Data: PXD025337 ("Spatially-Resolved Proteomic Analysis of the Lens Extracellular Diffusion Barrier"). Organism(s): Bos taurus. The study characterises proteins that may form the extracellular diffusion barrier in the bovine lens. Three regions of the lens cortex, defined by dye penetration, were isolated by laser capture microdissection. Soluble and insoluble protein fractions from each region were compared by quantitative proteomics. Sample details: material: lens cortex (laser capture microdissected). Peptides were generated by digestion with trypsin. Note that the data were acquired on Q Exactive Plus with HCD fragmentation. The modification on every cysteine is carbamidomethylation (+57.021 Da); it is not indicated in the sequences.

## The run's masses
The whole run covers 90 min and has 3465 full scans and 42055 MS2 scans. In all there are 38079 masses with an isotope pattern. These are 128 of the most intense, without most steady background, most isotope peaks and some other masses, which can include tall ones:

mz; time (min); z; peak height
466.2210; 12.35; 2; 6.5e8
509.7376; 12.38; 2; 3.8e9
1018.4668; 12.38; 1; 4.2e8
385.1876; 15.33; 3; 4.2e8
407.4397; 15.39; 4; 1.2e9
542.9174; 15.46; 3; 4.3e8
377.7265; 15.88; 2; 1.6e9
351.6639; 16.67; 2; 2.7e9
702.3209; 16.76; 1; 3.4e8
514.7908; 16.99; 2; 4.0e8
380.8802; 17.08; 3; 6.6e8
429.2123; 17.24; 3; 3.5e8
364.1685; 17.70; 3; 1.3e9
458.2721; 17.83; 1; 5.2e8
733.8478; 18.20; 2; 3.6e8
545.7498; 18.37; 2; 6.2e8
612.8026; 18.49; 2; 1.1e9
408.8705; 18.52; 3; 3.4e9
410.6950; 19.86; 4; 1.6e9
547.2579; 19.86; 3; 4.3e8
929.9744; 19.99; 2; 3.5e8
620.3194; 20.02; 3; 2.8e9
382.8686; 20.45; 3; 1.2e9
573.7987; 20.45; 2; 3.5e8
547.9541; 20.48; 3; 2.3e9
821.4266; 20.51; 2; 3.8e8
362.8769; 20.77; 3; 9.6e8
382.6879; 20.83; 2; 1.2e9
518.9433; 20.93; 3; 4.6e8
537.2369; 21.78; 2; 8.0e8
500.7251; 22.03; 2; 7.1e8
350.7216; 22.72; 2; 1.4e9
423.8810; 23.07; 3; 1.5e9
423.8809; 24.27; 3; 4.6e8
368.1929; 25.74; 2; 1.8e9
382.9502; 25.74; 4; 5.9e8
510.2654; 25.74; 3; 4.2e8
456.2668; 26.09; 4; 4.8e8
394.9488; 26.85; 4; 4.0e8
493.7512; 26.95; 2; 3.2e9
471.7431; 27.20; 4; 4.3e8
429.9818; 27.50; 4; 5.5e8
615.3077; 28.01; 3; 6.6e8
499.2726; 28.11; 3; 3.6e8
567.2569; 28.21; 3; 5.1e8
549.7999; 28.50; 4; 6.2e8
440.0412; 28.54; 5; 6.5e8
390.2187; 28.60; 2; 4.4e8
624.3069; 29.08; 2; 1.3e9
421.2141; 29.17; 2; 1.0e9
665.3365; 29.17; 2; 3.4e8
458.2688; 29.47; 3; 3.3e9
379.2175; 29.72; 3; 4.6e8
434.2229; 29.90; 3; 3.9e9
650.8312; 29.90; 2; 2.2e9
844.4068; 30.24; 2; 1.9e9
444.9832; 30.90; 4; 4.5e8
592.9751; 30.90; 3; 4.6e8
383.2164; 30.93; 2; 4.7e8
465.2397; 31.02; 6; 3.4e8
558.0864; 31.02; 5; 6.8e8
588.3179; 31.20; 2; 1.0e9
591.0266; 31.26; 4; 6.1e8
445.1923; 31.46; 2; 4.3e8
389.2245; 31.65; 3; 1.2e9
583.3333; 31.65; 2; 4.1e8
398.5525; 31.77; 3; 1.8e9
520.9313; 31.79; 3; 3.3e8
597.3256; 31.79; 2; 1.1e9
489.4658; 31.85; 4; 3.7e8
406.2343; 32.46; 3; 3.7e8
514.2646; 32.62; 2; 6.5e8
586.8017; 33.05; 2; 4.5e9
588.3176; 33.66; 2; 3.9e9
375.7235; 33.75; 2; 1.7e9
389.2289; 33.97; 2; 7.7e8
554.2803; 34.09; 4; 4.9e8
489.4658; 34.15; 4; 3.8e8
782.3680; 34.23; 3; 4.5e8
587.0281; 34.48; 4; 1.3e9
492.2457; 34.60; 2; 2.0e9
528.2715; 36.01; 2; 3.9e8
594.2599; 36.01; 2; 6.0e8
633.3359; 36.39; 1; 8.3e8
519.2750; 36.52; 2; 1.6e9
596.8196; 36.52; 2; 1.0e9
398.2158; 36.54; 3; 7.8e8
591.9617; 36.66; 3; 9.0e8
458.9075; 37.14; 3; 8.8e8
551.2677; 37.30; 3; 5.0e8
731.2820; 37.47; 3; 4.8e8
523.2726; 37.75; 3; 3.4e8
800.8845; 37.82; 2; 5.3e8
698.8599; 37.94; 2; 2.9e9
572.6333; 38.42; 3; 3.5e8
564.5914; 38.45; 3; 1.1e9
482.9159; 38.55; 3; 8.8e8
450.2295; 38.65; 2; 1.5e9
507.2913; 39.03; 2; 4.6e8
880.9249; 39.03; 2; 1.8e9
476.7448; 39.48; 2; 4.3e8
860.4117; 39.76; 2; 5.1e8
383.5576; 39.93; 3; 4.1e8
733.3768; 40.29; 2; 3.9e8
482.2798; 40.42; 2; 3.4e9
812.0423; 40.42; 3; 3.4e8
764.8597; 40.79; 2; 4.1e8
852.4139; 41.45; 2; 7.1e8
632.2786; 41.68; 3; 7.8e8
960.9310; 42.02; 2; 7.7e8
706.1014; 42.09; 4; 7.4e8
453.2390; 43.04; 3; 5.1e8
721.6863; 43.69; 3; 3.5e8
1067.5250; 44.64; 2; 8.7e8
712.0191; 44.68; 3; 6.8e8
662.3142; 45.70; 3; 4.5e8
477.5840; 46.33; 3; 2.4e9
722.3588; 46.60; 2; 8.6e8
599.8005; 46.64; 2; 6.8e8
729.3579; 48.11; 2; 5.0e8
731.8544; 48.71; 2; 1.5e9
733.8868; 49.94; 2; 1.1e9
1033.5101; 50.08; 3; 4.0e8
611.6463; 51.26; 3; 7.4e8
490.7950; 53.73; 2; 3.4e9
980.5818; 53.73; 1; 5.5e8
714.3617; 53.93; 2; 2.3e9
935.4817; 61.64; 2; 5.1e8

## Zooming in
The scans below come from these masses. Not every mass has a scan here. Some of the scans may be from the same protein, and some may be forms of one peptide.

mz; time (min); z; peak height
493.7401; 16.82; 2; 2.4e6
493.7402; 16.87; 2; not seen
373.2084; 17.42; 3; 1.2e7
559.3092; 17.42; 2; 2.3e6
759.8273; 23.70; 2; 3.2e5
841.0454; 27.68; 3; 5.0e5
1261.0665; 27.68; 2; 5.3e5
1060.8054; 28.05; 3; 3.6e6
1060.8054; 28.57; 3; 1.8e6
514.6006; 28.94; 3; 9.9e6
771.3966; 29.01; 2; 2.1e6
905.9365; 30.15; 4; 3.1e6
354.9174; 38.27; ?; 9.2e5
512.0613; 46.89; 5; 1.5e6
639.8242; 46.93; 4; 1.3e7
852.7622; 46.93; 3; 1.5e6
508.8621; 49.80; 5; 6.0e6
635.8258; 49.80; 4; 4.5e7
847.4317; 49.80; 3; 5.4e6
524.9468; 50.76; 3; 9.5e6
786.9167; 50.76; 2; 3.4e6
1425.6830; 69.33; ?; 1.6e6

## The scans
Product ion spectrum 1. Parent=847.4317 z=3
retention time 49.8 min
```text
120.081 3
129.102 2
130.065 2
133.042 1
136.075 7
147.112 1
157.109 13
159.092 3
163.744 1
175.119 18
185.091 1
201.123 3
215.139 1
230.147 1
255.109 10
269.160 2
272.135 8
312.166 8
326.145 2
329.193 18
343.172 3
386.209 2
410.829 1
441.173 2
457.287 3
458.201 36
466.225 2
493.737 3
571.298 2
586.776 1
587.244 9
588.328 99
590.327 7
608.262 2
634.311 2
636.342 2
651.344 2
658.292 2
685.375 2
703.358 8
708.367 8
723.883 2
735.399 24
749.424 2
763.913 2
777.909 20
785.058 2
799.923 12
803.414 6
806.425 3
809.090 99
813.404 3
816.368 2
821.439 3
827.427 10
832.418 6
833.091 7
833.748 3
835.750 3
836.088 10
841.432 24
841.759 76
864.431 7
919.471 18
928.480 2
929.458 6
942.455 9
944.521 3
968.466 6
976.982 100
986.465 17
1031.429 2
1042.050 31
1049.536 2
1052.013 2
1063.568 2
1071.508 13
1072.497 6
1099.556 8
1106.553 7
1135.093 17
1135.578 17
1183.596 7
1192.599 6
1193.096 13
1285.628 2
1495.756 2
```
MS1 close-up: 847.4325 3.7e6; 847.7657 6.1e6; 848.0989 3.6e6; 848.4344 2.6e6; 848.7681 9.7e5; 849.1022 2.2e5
Proposed peptide: DRADEILEETLLRGPEDMKPGR - secure, 99%
From: Filensin (BFSP1, Q06002)
Peak annotations: 157.109: y1-H2O, 175.119: y1, 215.139: internal TL, 255.109: b2-NH3, 272.135: b2, 312.166: y3-NH3, 326.145: b3-NH3, 329.193: y3, 343.172: b3, 441.173: b4-NH3, 457.287: y4, 458.201: b4, 493.737: y9^2+, 571.298: y5-NH3, 586.776: b10^2+, 587.244: b5, 588.328: y5, 634.311: b11-H2O^2+, 703.358: y6, 735.399: y13^2+, 777.909: b13^2+, 799.923: y14^2+, 806.425: b14^2+, 809.090: y21^3+, 813.404: b7, 841.432: p-H2O^3+, 841.759: p-NH3^3+, 864.431: y15^2+, 919.471: b16^2+, 929.458: y8, 942.455: b8, 968.466: y9-H2O, 976.982: b17^2+, 986.465: y9, 1042.050: y18^2+, 1071.508: b9, 1099.556: y19^2+, 1106.553: b19^2+, 1135.093: y20^2+, 1183.596: b21^2+, 1285.628: b11

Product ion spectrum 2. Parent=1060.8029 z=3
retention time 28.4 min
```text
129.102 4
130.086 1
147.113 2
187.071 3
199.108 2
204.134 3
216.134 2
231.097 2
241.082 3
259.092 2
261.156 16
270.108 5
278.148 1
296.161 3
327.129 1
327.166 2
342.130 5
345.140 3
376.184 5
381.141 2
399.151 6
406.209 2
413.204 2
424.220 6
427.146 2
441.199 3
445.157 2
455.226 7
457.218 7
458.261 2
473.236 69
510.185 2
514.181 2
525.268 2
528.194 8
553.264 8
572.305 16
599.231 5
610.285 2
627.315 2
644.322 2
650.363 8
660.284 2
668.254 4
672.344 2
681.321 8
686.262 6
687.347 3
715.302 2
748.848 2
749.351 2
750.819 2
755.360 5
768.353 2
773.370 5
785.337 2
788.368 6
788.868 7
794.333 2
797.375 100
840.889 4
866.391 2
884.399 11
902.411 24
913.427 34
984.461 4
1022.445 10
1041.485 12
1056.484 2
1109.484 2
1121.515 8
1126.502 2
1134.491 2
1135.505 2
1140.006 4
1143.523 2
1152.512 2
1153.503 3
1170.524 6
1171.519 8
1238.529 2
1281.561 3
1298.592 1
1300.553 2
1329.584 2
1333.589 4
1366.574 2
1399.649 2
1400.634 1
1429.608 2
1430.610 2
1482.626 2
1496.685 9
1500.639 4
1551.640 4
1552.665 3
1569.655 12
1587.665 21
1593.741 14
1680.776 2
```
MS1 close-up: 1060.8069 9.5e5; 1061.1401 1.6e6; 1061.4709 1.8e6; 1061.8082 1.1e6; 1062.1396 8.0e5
Proposed peptide: EEGESKLEPGDEEASPPTQEGAPEDVPDGGK - secure, 99%
From: Filensin (BFSP1, Q06002)
Peak annotations: 129.102: y1-H2O, 130.086: y1-NH3, 147.113: y1, 187.071: internal EG, 199.108: internal PT, 204.134: y2, 216.134: internal SK, 231.097: a2, 241.082: b2-H2O, 259.092: b2, 261.156: y3, 270.108: internal PGD, 278.148: internal PPT-H2O, 296.161: internal PPT, 327.129: internal PDGG, 327.166: internal PTQ, 342.130: internal PED, 376.184: y4, 399.151: internal EPGD, 424.220: internal PPTQ, 427.146: b4-H2O, 441.199: internal PEDV, 445.157: b4, 455.226: y5-H2O, 457.218: y9^2+, 458.261: internal ESKL, 473.236: y5, 514.181: b5-H2O, 528.194: internal PGDEE, 553.264: internal PPTQE, 572.305: y6, 599.231: internal PGDEEA, 610.285: internal PPTQEG, 660.284: b6, 715.302: b13^2+, 748.848: y15^2+, 749.351: y15^2+ isotope, 750.819: b14^2+, 755.360: b7-H2O, 773.370: b7, 785.337: b15-H2O^2+, 788.368: y16-H2O^2+, 788.868: y16-H2O^2+ isotope, 794.333: b15^2+, 797.375: y16^2+, 840.889: y17^2+, 884.399: b8-H2O, 902.411: b8, 913.427: y9, 984.461: y10, 1041.485: y11, 1056.484: b10, 1134.491: b22^2+, 1140.006: y23^2+, 1143.523: a11, 1152.512: y12-H2O, 1153.503: b11-H2O, 1170.524: y12, 1171.519: b11, 1238.529: b24-H2O^2+, 1281.561: y13-NH3, 1298.592: y13, 1300.553: b12, 1429.608: b13, 1430.610: b13 isotope, 1482.626: b14-H2O, 1496.685: y15, 1500.639: b14, 1569.655: b15-H2O, 1587.665: b15, 1593.741: y16, 1680.776: y17

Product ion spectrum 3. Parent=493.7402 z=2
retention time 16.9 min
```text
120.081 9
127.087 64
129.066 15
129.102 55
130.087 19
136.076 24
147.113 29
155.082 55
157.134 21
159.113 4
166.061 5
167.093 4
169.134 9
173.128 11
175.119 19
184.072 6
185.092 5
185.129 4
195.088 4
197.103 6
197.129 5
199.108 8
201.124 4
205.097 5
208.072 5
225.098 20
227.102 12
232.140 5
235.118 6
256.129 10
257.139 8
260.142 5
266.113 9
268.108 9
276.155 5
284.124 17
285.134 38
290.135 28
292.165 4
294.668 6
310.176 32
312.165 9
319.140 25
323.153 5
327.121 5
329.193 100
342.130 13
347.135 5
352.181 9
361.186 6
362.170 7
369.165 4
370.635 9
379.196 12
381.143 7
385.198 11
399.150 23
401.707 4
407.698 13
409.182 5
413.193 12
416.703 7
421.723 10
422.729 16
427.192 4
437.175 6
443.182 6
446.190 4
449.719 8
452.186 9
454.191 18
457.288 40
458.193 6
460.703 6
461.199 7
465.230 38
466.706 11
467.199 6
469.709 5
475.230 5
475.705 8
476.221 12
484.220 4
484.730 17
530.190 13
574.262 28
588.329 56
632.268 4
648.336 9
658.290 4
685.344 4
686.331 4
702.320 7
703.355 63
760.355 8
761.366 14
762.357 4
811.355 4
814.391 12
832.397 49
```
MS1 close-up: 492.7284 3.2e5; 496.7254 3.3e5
Against scan 1, this peptide measures about 1553.81 Da lighter. The peaks in common include that scan's y1, y3, y4, y5 and y6.
Proposed peptide: GPEDMKPGR - secure, 99%
From: Filensin (BFSP1, Q06002)
Peak annotations: 127.087: a2, 155.082: b2, 175.119: y1, 199.108: internal PE-CO, 227.102: internal PE, 232.140: y2, 256.129: a3, 260.142: internal MK, 266.113: b3-H2O, 284.124: b3, 294.668: y5^2+, 312.165: y3-NH3, 329.193: y3, 342.130: internal PED, 352.181: y6^2+, 369.165: b7-H2O^2+, 381.143: b4-H2O, 399.150: b4, 407.698: y7-H2O^2+, 416.703: y7^2+, 457.288: y4, 465.230: y8^2+, 484.730: p-H2O^2+, 530.190: b5, 588.329: y5, 658.290: b6, 685.344: y6-H2O, 686.331: y6-NH3, 703.355: y6, 814.391: y7-H2O, 832.397: y7

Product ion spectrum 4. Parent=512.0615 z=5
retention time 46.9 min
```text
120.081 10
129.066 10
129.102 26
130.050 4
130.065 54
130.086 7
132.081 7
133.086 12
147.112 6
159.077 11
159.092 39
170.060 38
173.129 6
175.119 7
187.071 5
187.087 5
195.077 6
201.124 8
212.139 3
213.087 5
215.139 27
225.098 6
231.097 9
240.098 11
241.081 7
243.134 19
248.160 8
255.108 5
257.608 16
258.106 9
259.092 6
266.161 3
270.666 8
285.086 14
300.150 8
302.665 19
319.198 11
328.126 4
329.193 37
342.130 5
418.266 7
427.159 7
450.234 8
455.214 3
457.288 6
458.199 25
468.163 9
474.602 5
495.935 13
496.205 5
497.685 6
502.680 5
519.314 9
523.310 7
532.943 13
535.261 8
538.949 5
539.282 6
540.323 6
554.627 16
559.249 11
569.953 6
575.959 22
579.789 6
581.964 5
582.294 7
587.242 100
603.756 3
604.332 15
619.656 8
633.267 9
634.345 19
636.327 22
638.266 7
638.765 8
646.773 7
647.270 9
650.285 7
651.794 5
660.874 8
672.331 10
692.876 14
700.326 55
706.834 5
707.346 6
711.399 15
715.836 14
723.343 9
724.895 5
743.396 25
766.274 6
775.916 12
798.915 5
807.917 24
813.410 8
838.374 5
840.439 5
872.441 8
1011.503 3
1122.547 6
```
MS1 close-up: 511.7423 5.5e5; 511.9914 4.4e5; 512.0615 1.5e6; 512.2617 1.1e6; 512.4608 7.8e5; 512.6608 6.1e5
Against scan 1, the neutral mass is about 16.00 Da heavier. Shared peaks include that scan's b4, b5, b7, y1, y3 and y4. Moved by the same mass, divided by the ion's charge: that scan's y13^2+ to 743.396, y14^2+ to 807.917, y15^2+ to 872.441.
Proposed peptide: DRADEILEETLLRGPEDM[Oxidation]KPGR - secure, 99%
From: Filensin (BFSP1, Q06002)
Peak annotations: 175.119: y1, 255.108: b2-NH3, 270.666: y5-CH4SO^2+, 302.665: y5^2+, 329.193: y3, 342.130: internal PED, 457.288: y4, 458.199: b4, 495.935: y13^3+, 538.949: y14^3+, 539.282: y14^3+ isotope, 540.323: y5-CH4SO, 559.249: a5, 579.789: y10^2+, 581.964: y15^3+, 582.294: y15^3+ isotope, 587.242: b5, 604.332: y11-CH4SO^2+, 619.656: y16^3+, 636.327: y11^2+, 660.874: y12-CH4SO^2+, 672.331: a6, 692.876: y12^2+, 700.326: b6, 711.399: y13-CH4SO^2+, 743.396: y13^2+, 775.916: y14-CH4SO^2+, 798.915: y14-H2O^2+, 807.917: y14^2+, 813.410: b7, 840.439: y15-CH4SO^2+, 872.441: y15^2+

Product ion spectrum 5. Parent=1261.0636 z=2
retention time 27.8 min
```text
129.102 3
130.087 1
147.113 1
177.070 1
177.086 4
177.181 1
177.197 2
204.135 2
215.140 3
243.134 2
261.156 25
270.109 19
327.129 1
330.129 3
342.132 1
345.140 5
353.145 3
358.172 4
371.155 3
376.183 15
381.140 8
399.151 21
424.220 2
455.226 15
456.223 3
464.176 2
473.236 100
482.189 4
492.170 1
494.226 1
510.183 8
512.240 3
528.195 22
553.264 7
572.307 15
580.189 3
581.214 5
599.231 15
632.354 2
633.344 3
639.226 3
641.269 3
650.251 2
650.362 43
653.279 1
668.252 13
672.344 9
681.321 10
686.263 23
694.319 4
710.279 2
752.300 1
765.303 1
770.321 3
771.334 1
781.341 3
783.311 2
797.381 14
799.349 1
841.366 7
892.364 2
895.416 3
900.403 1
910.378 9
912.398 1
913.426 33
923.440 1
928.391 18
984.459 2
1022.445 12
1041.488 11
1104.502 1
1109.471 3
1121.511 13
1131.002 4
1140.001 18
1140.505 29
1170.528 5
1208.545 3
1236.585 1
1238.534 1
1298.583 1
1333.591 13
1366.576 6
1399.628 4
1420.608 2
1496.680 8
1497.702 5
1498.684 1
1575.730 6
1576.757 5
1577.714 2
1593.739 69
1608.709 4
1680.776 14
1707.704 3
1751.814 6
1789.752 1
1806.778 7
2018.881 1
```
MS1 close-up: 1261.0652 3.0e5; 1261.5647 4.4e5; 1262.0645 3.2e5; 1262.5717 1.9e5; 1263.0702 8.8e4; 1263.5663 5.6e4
Compared with scan 2, the neutral mass is about 659.27 Da lighter. The peaks in common include scan 2's y11, y12, y13, y15, y16, y16^2+, y17 and y23^2+. Shifted by that mass: scan 2's b8 to 243.134 (b2 here), b11 to 512.240 (b5 here), b13 to 770.321 (b7 here), b14 to 841.366 (b8 here), b15 to 928.391 (b9 here).
Proposed peptide: LEPGDEEASPPTQEGAPEDVPDGGK - secure, 99%
From: Filensin (BFSP1, Q06002)
Peak annotations: 129.102: y1-H2O, 130.087: y1-NH3, 147.113: y1, 204.135: y2, 215.140: a2, 243.134: b2, 261.156: y3, 270.109: internal PGD, 327.129: internal PDGG, 330.129: internal EEA, 342.132: internal PED, 358.172: y4-H2O, 376.183: y4, 399.151: internal EPGD, 424.220: internal PPTQ, 455.226: y5-H2O, 473.236: y5, 494.226: b5-H2O, 512.240: b5, 528.195: internal PGDEE, 553.264: internal PPTQE, 572.307: y6, 599.231: internal PGDEEA, 653.279: internal PEDVPD, 770.321: b7, 797.381: y16^2+, 799.349: y8-NH3, 841.366: b8, 895.416: y9-H2O, 910.378: b9-H2O, 913.426: y9, 928.391: b9, 984.459: y10, 1041.488: y11, 1131.002: y23-H2O^2+, 1140.001: y23^2+, 1140.505: y23^2+ isotope, 1170.528: y12, 1298.583: y13, 1333.591: b13-H2O, 1399.628: y14, 1496.680: y15, 1575.730: y16-H2O, 1593.739: y16, 1608.709: b16, 1680.776: y17, 1751.814: y18

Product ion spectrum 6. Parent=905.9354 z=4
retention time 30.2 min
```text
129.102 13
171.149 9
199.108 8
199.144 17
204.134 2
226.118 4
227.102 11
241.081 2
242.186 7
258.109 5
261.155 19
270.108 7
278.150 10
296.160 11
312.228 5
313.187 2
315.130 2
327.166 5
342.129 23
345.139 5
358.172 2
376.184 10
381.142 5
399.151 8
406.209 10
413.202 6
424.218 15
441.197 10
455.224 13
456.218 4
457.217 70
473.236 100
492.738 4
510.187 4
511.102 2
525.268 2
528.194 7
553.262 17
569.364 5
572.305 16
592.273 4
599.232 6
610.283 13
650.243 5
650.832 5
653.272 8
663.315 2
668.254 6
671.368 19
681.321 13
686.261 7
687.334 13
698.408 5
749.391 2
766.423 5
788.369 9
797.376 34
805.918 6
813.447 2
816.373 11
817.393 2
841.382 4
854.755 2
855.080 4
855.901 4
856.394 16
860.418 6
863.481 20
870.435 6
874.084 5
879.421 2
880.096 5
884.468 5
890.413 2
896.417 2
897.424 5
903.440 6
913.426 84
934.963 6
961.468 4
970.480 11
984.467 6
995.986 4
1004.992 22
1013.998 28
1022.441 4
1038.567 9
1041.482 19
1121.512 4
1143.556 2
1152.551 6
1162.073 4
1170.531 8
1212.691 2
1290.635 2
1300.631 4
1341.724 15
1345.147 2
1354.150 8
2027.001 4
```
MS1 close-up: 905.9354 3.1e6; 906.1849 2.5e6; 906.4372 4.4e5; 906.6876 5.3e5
Proposed peptide: VVIKEEGESKLEPGDEEASPPTQEGAPEDVPDGGK with an M+1 precursor - secure, 99%
From: Filensin (BFSP1, Q06002)
Peak annotations: 129.102: y1-H2O, 171.149: a2, 199.108: internal PT, 199.144: b2, 204.134: y2, 226.118: internal GAP, 227.102: internal EP, 242.186: internal IK, 258.109: internal QE, 261.155: y3, 270.108: internal PGD, 278.150: internal PPT-H2O, 296.160: internal PPT, 312.228: b3, 315.130: internal QEG, 327.166: internal PTQ, 342.129: internal PED, 358.172: y4-H2O, 376.184: y4, 399.151: internal EPGD, 424.218: internal PPTQ, 441.197: internal PEDV, 455.224: y5-H2O, 457.217: y9^2+, 473.236: y5, 492.738: y10^2+, 528.194: internal PGDEE, 553.262: internal PPTQE, 569.364: b5, 572.305: y6, 599.232: internal PGDEEA, 610.283: internal PPTQEG, 671.368: b12^2+, 687.334: y7, 698.408: b6, 788.369: y16-H2O^2+, 797.376: y16^2+, 805.918: b15^2+, 816.373: y8, 817.393: b23^3+, 860.418: b24^3+, 870.435: b16^2+, 879.421: b25^3+, 884.468: b8, 913.426: y9, 934.963: b17^2+, 961.468: b18-H2O^2+, 970.480: b18^2+, 984.467: y10, 1004.992: b19-H2O^2+, 1013.998: b19^2+, 1041.482: y11, 1152.551: b22-H2O^2+, 1170.531: y12, 1212.691: b11, 1341.724: b12, 1345.147: b26-H2O^2+, 1354.150: b26^2+, 2027.001: b19

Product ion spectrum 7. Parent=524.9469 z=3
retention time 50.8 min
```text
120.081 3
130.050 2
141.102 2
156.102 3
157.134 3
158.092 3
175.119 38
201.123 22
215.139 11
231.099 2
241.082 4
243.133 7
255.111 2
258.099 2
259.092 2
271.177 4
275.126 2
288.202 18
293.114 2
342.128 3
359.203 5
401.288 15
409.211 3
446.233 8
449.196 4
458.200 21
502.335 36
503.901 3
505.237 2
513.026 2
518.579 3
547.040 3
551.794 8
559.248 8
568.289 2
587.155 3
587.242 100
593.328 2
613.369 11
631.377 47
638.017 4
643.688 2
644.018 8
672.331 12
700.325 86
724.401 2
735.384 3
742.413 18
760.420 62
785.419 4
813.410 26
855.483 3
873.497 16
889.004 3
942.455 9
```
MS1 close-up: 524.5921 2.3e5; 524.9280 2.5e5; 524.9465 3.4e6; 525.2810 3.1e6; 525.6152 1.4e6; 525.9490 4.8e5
Against scan 1, the neutral mass is about 967.45 Da lighter. Shared peaks include scan 1's b4, b5, b7, b8 and y1.
Proposed peptide: DRADEILEETLLR - secure, 99%
From: Filensin (BFSP1, Q06002)
Peak annotations: 158.092: y1-NH3, 175.119: y1, 215.139: internal TL, 231.099: internal ET, 241.082: internal EE-H2O, 243.133: internal EI, 255.111: b2-NH3, 259.092: internal EE, 271.177: y2-NH3, 288.202: y2, 401.288: y3, 458.200: b4, 502.335: y4, 559.248: a5, 587.242: b5, 613.369: y5-H2O, 631.377: y5, 672.331: a6, 700.325: b6, 742.413: y6-H2O, 760.420: y6, 785.419: a7, 813.410: b7, 873.497: y7, 942.455: b8

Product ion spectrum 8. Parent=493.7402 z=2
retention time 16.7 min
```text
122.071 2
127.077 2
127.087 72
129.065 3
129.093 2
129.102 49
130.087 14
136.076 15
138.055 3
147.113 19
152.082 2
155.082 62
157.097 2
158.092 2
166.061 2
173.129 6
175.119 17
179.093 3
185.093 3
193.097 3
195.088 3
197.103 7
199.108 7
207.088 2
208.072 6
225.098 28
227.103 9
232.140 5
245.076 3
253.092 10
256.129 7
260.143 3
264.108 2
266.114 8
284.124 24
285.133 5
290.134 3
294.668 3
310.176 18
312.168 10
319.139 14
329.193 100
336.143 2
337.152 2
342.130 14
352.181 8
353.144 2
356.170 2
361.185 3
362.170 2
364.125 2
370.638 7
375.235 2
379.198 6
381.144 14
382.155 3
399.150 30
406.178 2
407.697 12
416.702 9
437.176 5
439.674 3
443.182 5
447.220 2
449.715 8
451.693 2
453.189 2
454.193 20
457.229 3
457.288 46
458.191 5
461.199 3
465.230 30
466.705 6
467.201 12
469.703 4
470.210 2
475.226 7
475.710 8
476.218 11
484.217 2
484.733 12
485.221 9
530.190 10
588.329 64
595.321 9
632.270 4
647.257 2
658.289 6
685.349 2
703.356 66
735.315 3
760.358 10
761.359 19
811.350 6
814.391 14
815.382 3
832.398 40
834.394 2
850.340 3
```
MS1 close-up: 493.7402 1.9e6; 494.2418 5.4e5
Same precursor as scan 3 and at about the same time. The peaks in common include that scan's y4, y5, y5^2+, y6, y6^2+, y7, y7^2+ and y8^2+.
Proposed peptide: GPEDMKPGR - secure, 99%
From: Filensin (BFSP1, Q06002)
Peak annotations: 127.087: a2, 155.082: b2, 158.092: y1-NH3, 175.119: y1, 199.108: internal PE-CO, 227.103: internal PE, 232.140: y2, 245.076: internal ED, 256.129: a3, 260.143: internal MK, 266.114: b3-H2O, 284.124: b3, 294.668: y5^2+, 312.168: y3-NH3, 329.193: y3, 342.130: internal PED, 352.181: y6^2+, 381.144: b4-H2O, 399.150: b4, 407.697: y7-H2O^2+, 416.702: y7^2+, 457.288: y4, 465.230: y8^2+, 484.733: p-H2O^2+, 530.190: b5, 588.329: y5, 658.289: b6, 685.349: y6-H2O, 703.356: y6, 814.391: y7-H2O, 832.398: y7

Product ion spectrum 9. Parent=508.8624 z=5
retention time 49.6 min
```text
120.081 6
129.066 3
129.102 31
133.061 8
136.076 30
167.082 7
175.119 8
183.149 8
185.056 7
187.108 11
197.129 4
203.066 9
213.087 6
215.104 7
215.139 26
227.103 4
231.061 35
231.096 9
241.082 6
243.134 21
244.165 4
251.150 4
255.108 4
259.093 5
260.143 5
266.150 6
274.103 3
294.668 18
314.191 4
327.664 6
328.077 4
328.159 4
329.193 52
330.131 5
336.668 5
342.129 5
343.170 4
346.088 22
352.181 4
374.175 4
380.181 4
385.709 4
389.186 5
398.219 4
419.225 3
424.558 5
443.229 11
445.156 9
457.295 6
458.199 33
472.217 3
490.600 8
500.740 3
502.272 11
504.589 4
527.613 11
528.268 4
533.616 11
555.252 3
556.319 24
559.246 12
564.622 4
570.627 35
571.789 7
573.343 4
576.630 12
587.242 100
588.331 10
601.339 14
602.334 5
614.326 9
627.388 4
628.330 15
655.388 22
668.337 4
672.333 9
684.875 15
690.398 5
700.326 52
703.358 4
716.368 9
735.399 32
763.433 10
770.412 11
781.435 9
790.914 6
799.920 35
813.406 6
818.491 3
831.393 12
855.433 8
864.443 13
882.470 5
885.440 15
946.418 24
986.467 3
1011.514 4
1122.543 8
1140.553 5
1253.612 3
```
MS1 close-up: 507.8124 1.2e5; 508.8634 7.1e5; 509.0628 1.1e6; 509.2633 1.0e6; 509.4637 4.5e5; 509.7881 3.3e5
The same neutral mass as scan 1, in a different charge state and at about the same time. Shared peaks include scan 1's y1, y3, y5, y6, y9, y13^2+, y14^2+ and y15^2+.
Proposed peptide: DRADEILEETLLRGPEDMKPGR - secure, 99%
From: Filensin (BFSP1, Q06002)
Peak annotations: 175.119: y1, 197.129: internal TL-H2O, 213.087: internal ET-H2O, 215.139: internal TL, 227.103: internal PE, 231.096: internal ET, 241.082: internal EE-H2O, 243.134: internal EI, 255.108: b2-NH3, 259.093: internal EE, 260.143: internal MK, 294.668: y5^2+, 329.193: y3, 342.129: internal PED, 343.170: b3, 352.181: y6^2+, 419.225: y11^3+, 458.199: b4, 472.217: internal RADE, 490.600: y13^3+, 533.616: y14^3+, 559.246: a5, 571.789: y10^2+, 576.630: y15^3+, 587.242: b5, 588.331: y5, 614.326: y16^3+, 628.330: y11^2+, 672.333: a6, 684.875: y12^2+, 700.326: b6, 703.358: y6, 735.399: y13^2+, 790.914: y14-H2O^2+, 799.920: y14^2+, 813.406: b7, 855.433: y15-H2O^2+, 864.443: y15^2+, 986.467: y9

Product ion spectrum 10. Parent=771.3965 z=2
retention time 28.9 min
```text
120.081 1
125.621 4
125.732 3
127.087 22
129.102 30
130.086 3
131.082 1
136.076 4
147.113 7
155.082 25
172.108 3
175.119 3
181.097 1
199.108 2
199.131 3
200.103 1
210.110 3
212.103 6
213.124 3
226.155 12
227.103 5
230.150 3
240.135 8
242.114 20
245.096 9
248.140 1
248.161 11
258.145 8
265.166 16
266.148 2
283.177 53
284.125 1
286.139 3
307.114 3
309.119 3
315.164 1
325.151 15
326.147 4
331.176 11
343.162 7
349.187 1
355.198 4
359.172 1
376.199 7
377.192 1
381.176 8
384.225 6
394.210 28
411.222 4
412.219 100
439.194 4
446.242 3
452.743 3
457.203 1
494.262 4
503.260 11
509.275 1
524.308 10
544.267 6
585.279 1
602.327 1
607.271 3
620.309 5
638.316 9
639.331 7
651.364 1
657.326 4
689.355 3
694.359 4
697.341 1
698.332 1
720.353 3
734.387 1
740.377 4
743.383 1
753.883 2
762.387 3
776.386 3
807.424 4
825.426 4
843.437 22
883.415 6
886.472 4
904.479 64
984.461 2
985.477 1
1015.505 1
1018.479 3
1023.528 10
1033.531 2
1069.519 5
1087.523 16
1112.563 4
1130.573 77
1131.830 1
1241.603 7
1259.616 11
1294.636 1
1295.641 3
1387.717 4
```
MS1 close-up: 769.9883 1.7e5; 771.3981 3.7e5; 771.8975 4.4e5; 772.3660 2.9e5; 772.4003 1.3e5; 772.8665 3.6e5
Proposed peptide: GPKEPEPPADLYTK - secure, 99%
From: Filensin (BFSP1, Q06002)
Peak annotations: 127.087: a2, 129.102: y1-H2O, 130.086: y1-NH3, 136.076: imm. Y, 147.113: y1, 155.082: b2, 199.108: internal EP-CO, 226.155: internal PK, 227.103: internal EP, 230.150: y2-H2O, 240.135: internal KE-H2O, 248.161: y2, 258.145: internal KE, 265.166: b3-H2O, 266.148: b3-NH3, 283.177: b3, 284.125: internal PAD, 355.198: internal PKE, 381.176: internal PPAD, 384.225: a4, 394.210: b4-H2O, 411.222: y3, 412.219: b4, 452.743: y8^2+, 494.262: internal PPADL, 509.275: b5, 524.308: y4, 607.271: internal PEPPAD, 620.309: b6-H2O, 638.316: b6, 639.331: y5, 657.326: internal PPADLY, 694.359: y12^2+, 762.387: p-H2O^2+, 807.424: y7, 886.472: y8-H2O, 904.479: y8, 1015.505: y9-H2O, 1018.479: b10, 1112.563: y10-H2O, 1130.573: y10, 1241.603: y11-H2O, 1259.616: y11, 1294.636: b12, 1387.717: y12

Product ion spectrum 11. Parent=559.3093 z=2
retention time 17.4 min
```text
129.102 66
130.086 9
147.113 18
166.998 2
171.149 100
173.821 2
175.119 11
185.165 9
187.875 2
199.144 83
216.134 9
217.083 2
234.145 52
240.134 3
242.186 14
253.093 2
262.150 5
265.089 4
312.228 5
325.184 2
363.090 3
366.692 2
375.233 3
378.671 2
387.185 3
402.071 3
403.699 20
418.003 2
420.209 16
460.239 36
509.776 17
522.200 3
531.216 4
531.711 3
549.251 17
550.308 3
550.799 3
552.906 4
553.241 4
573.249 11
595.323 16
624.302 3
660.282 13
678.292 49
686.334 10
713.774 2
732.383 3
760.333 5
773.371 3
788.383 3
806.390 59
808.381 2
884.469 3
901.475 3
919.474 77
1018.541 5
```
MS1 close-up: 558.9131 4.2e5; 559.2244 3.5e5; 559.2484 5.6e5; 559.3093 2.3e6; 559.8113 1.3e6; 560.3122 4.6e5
Proposed peptide: VVIKEEGESK - secure, 99%
From: Filensin (BFSP1, Q06002)
Peak annotations: 129.102: y1-H2O, 130.086: y1-NH3, 147.113: y1, 171.149: a2, 199.144: b2, 216.134: y2-H2O, 217.083: internal ES, 234.145: y2, 242.186: internal IK, 312.228: b3, 387.185: internal KEE, 403.699: y7^2+, 420.209: y4, 460.239: y8^2+, 509.776: y9^2+, 549.251: y5, 550.308: p-H2O^2+, 550.799: p-NH3^2+, 660.282: y6-H2O, 678.292: y6, 788.383: y7-H2O, 806.390: y7, 884.469: b8, 919.474: y8, 1018.541: y9

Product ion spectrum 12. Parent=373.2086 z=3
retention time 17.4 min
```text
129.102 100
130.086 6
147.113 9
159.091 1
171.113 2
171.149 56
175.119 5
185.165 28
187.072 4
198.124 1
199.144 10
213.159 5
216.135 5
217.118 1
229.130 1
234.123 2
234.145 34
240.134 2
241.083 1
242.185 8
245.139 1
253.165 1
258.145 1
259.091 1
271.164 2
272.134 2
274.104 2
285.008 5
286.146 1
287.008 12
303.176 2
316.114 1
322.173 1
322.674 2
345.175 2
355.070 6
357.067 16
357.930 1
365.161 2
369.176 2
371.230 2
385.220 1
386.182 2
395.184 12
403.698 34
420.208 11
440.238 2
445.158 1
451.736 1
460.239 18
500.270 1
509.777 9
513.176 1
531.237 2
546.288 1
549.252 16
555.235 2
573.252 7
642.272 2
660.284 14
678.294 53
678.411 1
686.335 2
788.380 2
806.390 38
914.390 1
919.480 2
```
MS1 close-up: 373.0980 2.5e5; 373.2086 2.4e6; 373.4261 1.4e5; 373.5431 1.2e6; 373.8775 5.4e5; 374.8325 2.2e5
The same neutral mass as scan 11, at another charge and at about the same time. Shared peaks include scan 11's y4, y5, y6, y7, y7^2+, y8, y8^2+ and y9^2+.
Proposed peptide: VVIKEEGESK - secure, 99%
From: Filensin (BFSP1, Q06002)
Peak annotations: 129.102: y1-H2O, 130.086: y1-NH3, 147.113: y1, 171.149: a2, 185.165: internal VI-CO, 187.072: internal EG, 199.144: b2, 213.159: internal VI, 216.135: y2-H2O, 217.118: y2-NH3, 234.145: y2, 240.134: internal KE-H2O, 241.083: internal EE-H2O, 242.185: internal IK, 258.145: internal KE, 259.091: internal EE, 274.104: internal GES, 316.114: internal EEG, 345.175: y3-H2O, 371.230: internal IKE, 395.184: y7-NH3^2+, 403.698: y7^2+, 420.208: y4, 445.158: internal EEGE, 460.239: y8^2+, 500.270: internal IKEE, 509.777: y9^2+, 531.237: y5-H2O, 549.252: y5, 660.284: y6-H2O, 678.294: y6, 788.380: y7-H2O, 806.390: y7, 919.480: y8

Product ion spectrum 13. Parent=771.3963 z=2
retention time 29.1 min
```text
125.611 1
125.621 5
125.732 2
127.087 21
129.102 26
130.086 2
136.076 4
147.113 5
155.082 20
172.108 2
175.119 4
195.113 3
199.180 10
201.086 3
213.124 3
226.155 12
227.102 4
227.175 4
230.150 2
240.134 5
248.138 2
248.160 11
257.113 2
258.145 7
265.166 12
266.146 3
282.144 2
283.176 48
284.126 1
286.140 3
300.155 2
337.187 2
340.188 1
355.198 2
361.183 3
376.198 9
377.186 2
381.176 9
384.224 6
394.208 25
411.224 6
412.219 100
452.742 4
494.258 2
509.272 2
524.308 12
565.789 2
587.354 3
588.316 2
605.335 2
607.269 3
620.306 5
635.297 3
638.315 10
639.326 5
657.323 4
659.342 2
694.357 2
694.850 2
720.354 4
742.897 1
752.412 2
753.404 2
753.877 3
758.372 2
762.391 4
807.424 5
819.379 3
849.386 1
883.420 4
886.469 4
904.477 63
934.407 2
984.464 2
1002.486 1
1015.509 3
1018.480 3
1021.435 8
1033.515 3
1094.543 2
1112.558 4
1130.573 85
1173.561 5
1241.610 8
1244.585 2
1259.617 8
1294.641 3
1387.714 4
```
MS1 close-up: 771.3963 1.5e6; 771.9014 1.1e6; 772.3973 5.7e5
The same precursor as scan 10 and at about the same time. Recurring here: that scan's y4, y7, y8, y8^2+, y10, y11, y12 and y12^2+.
Proposed peptide: GPKEPEPPADLYTK - secure, 99%
From: Filensin (BFSP1, Q06002)
Peak annotations: 127.087: a2, 129.102: y1-H2O, 130.086: y1-NH3, 136.076: imm. Y, 147.113: y1, 155.082: b2, 195.113: internal PP, 226.155: internal PK, 227.102: internal EP, 230.150: y2-H2O, 240.134: internal KE-H2O, 248.160: y2, 258.145: internal KE, 265.166: b3-H2O, 283.176: b3, 284.126: internal PAD, 300.155: internal ADL, 337.187: internal PKE-H2O, 355.198: internal PKE, 381.176: internal PPAD, 384.224: a4, 394.208: b4-H2O, 411.224: y3, 412.219: b4, 452.742: y8^2+, 494.258: internal PPADL, 509.272: b5, 524.308: y4, 565.789: y10^2+, 607.269: internal PEPPAD, 620.306: b6-H2O, 638.315: b6, 657.323: internal PPADLY, 694.357: y12^2+, 762.391: p-H2O^2+, 807.424: y7, 886.469: y8-H2O, 904.477: y8, 1015.509: y9-H2O, 1018.480: b10, 1033.515: y9, 1112.558: y10-H2O, 1130.573: y10, 1241.610: y11-H2O, 1259.617: y11, 1294.641: b12, 1387.714: y12

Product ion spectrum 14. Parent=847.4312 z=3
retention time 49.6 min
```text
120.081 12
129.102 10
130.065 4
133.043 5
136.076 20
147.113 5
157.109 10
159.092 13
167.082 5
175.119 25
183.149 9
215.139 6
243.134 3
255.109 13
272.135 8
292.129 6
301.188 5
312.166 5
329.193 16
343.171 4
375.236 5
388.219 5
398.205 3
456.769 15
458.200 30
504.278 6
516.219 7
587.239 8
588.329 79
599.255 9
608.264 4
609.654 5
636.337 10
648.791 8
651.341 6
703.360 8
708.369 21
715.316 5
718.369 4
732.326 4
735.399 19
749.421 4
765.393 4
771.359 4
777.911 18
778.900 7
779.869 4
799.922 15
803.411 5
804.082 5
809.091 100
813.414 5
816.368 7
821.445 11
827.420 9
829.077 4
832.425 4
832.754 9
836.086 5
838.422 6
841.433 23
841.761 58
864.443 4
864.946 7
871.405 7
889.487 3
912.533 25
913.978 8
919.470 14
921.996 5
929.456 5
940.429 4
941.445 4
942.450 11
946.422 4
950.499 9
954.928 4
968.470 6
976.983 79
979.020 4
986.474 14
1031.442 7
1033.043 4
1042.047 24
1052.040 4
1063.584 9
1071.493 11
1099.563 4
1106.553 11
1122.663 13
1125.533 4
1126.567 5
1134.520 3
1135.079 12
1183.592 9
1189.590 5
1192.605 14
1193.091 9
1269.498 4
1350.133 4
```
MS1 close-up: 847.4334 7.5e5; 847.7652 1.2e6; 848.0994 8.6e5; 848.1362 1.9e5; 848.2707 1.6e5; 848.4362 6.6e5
The same precursor as scan 1 and at about the same time. Shared peaks include that scan's y9, y13^2+, y14^2+, y15^2+, y18^2+, y19^2+, y20^2+ and y21^3+.
Proposed peptide: DRADEILEETLLRGPEDMKPGR - secure, 99%
From: Filensin (BFSP1, Q06002)
Peak annotations: 157.109: y1-H2O, 175.119: y1, 215.139: internal TL, 243.134: internal EI, 255.109: b2-NH3, 272.135: b2, 312.166: y3-NH3, 329.193: y3, 343.171: b3, 398.205: b7-H2O^2+, 458.200: b4, 587.239: b5, 588.329: y5, 703.360: y6, 735.399: y13^2+, 777.911: b13^2+, 799.922: y14^2+, 809.091: y21^3+, 813.414: b7, 841.433: p-H2O^3+, 841.761: p-NH3^3+, 864.443: y15^2+, 864.946: y15^2+ isotope, 919.470: b16^2+, 929.456: y8, 942.450: b8, 968.470: y9-H2O, 976.983: b17^2+, 986.474: y9, 1033.043: y18-H2O^2+, 1042.047: y18^2+, 1071.493: b9, 1099.563: y19^2+, 1106.553: b19^2+, 1126.567: y20-NH3^2+, 1135.079: y20^2+, 1183.592: b21^2+

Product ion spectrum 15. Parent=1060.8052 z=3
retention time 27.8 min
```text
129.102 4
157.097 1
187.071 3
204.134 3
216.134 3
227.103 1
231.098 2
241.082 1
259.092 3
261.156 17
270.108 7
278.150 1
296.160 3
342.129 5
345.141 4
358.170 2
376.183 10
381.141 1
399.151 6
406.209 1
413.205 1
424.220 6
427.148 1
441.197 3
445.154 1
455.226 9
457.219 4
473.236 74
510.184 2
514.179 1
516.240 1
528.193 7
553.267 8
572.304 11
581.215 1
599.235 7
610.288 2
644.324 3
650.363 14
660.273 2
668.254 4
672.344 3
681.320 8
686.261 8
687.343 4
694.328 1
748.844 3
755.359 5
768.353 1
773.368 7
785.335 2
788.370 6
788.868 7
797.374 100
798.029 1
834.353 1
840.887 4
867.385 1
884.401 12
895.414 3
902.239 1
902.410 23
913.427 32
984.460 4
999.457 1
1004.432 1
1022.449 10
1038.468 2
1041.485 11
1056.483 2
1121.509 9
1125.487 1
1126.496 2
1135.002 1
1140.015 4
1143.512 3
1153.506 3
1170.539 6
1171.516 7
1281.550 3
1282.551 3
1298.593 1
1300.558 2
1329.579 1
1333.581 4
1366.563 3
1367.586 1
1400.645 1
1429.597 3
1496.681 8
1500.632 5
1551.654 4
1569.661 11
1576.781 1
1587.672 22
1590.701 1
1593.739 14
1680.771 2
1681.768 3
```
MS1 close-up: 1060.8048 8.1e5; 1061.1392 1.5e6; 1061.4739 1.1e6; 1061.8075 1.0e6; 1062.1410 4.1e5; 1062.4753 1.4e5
Same precursor as scan 2. The peaks in common include that scan's y13, y15, y15^2+, y16, y16^2+, y17, y17^2+ and y23^2+.
Proposed peptide: EEGESKLEPGDEEASPPTQEGAPEDVPDGGK - secure, 99%
From: Filensin (BFSP1, Q06002)
Peak annotations: 129.102: y1-H2O, 187.071: internal EG, 204.134: y2, 216.134: internal SK, 227.103: internal EP, 231.098: a2, 241.082: b2-H2O, 259.092: b2, 261.156: y3, 270.108: internal PGD, 278.150: internal PPT-H2O, 296.160: internal PPT, 342.129: internal PED, 358.170: y4-H2O, 376.183: y4, 399.151: internal EPGD, 424.220: internal PPTQ, 427.148: b4-H2O, 441.197: internal PEDV, 445.154: b4, 455.226: y5-H2O, 457.219: y9^2+, 473.236: y5, 514.179: b5-H2O, 528.193: internal PGDEE, 572.304: y6, 599.235: internal PGDEEA, 610.288: internal PPTQEG, 660.273: b6, 687.343: y7, 748.844: y15^2+, 755.359: b7-H2O, 773.368: b7, 785.335: b15-H2O^2+, 788.370: y16-H2O^2+, 788.868: y16-NH3^2+, 797.374: y16^2+, 834.353: b16-NH3^2+, 840.887: y17^2+, 884.401: b8-H2O, 895.414: y9-H2O, 902.410: b8, 913.427: y9, 984.460: y10, 999.457: b9, 1038.468: b10-H2O, 1041.485: y11, 1056.483: b10, 1125.487: b22-H2O^2+, 1140.015: y23^2+, 1143.512: a11, 1153.506: b11-H2O, 1170.539: y12, 1171.516: b11, 1281.550: y13-NH3, 1282.551: b12-H2O, 1298.593: y13, 1300.558: b12, 1429.597: b13, 1496.681: y15, 1500.632: b14, 1569.661: b15-H2O, 1587.672: b15, 1590.701: p^2+, 1593.739: y16, 1680.771: y17, 1681.768: y17 isotope

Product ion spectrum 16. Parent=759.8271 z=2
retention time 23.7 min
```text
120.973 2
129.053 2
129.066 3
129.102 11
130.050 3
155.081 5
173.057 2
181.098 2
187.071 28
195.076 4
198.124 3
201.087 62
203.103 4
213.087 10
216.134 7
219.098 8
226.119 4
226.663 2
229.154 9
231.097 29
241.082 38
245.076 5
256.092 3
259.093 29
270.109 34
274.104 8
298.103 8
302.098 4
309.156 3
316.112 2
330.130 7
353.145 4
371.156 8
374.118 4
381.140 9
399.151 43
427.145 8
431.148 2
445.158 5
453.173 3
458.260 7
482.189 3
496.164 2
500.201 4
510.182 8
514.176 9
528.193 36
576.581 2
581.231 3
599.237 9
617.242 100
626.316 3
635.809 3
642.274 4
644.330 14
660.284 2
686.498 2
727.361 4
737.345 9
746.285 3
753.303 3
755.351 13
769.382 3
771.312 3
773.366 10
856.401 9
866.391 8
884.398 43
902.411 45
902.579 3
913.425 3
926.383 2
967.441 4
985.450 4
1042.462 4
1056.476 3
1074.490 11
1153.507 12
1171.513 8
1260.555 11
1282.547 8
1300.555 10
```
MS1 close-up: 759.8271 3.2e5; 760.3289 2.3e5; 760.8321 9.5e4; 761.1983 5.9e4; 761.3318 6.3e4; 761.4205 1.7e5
Against scan 2, the neutral mass is about 1661.75 Da lighter. The peaks in common include that scan's b2, b4, b6, b7, b8, b10, b11 and b12.
Proposed peptide: EEGESKLEPGDEEA - secure, 99%
From: Filensin (BFSP1, Q06002)
Peak annotations: 155.081: internal PG, 173.057: internal GD, 187.071: internal EG, 198.124: internal SK-H2O, 201.087: y2-H2O, 216.134: internal SK, 219.098: y2, 231.097: a2, 241.082: b2-H2O, 245.076: internal DE, 256.092: internal GES-H2O, 259.093: b2, 270.109: internal PGD, 274.104: internal GES, 298.103: b3-H2O, 302.098: internal GDE, 316.112: b3, 330.130: y3-H2O, 374.118: internal DEE, 399.151: internal EPGD, 427.145: b4-H2O, 445.158: b4, 458.260: internal ESKL, 514.176: b5-H2O, 528.193: internal PGDEE, 599.237: y6-H2O, 617.242: y6, 642.274: b6-H2O, 660.284: b6, 746.285: y7, 755.351: b7-H2O, 773.366: b7, 884.398: b8-H2O, 902.411: b8, 1056.476: b10, 1074.490: y10, 1153.507: b11-H2O, 1171.513: b11, 1260.555: y12, 1282.547: b12-H2O, 1300.555: b12

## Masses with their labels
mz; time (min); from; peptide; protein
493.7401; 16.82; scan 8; GPEDMKPGR; BFSP1
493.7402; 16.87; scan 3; GPEDMKPGR; BFSP1
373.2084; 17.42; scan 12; VVIKEEGESK; BFSP1
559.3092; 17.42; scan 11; VVIKEEGESK; BFSP1
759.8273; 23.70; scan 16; EEGESKLEPGDEEA; BFSP1
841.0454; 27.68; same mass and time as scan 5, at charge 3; LEPGDEEASPPTQEGAPEDVPDGGK; BFSP1
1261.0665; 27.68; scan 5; LEPGDEEASPPTQEGAPEDVPDGGK; BFSP1
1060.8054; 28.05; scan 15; EEGESKLEPGDEEASPPTQEGAPEDVPDGGK; BFSP1
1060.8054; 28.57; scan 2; EEGESKLEPGDEEASPPTQEGAPEDVPDGGK; BFSP1
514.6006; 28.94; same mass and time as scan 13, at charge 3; GPKEPEPPADLYTK; BFSP1
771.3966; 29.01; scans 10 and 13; GPKEPEPPADLYTK; BFSP1
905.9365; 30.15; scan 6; VVIKEEGESKLEPGDEEASPPTQEGAPEDVPDGGK with an M+1 precursor; BFSP1
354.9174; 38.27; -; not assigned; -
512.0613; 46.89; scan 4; DRADEILEETLLRGPEDM[Oxidation]KPGR; BFSP1
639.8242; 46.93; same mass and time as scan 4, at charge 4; DRADEILEETLLRGPEDM[Oxidation]KPGR; BFSP1
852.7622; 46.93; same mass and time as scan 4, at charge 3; DRADEILEETLLRGPEDM[Oxidation]KPGR; BFSP1
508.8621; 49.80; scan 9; DRADEILEETLLRGPEDMKPGR; BFSP1
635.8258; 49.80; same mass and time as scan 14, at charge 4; DRADEILEETLLRGPEDMKPGR; BFSP1
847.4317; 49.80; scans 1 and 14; DRADEILEETLLRGPEDMKPGR; BFSP1
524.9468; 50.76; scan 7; DRADEILEETLLR; BFSP1
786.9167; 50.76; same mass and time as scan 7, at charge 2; DRADEILEETLLR; BFSP1
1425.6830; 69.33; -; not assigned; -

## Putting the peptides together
- Scans 1, 2, 3, 4, 5, 6, 7, 8, 9, 10, 11, 12, 13, 14, 15 and 16: 9 peptides of Filensin (BFSP1, Q06002). These scans cover residues 379-435 and 453-466 of its 757 residues.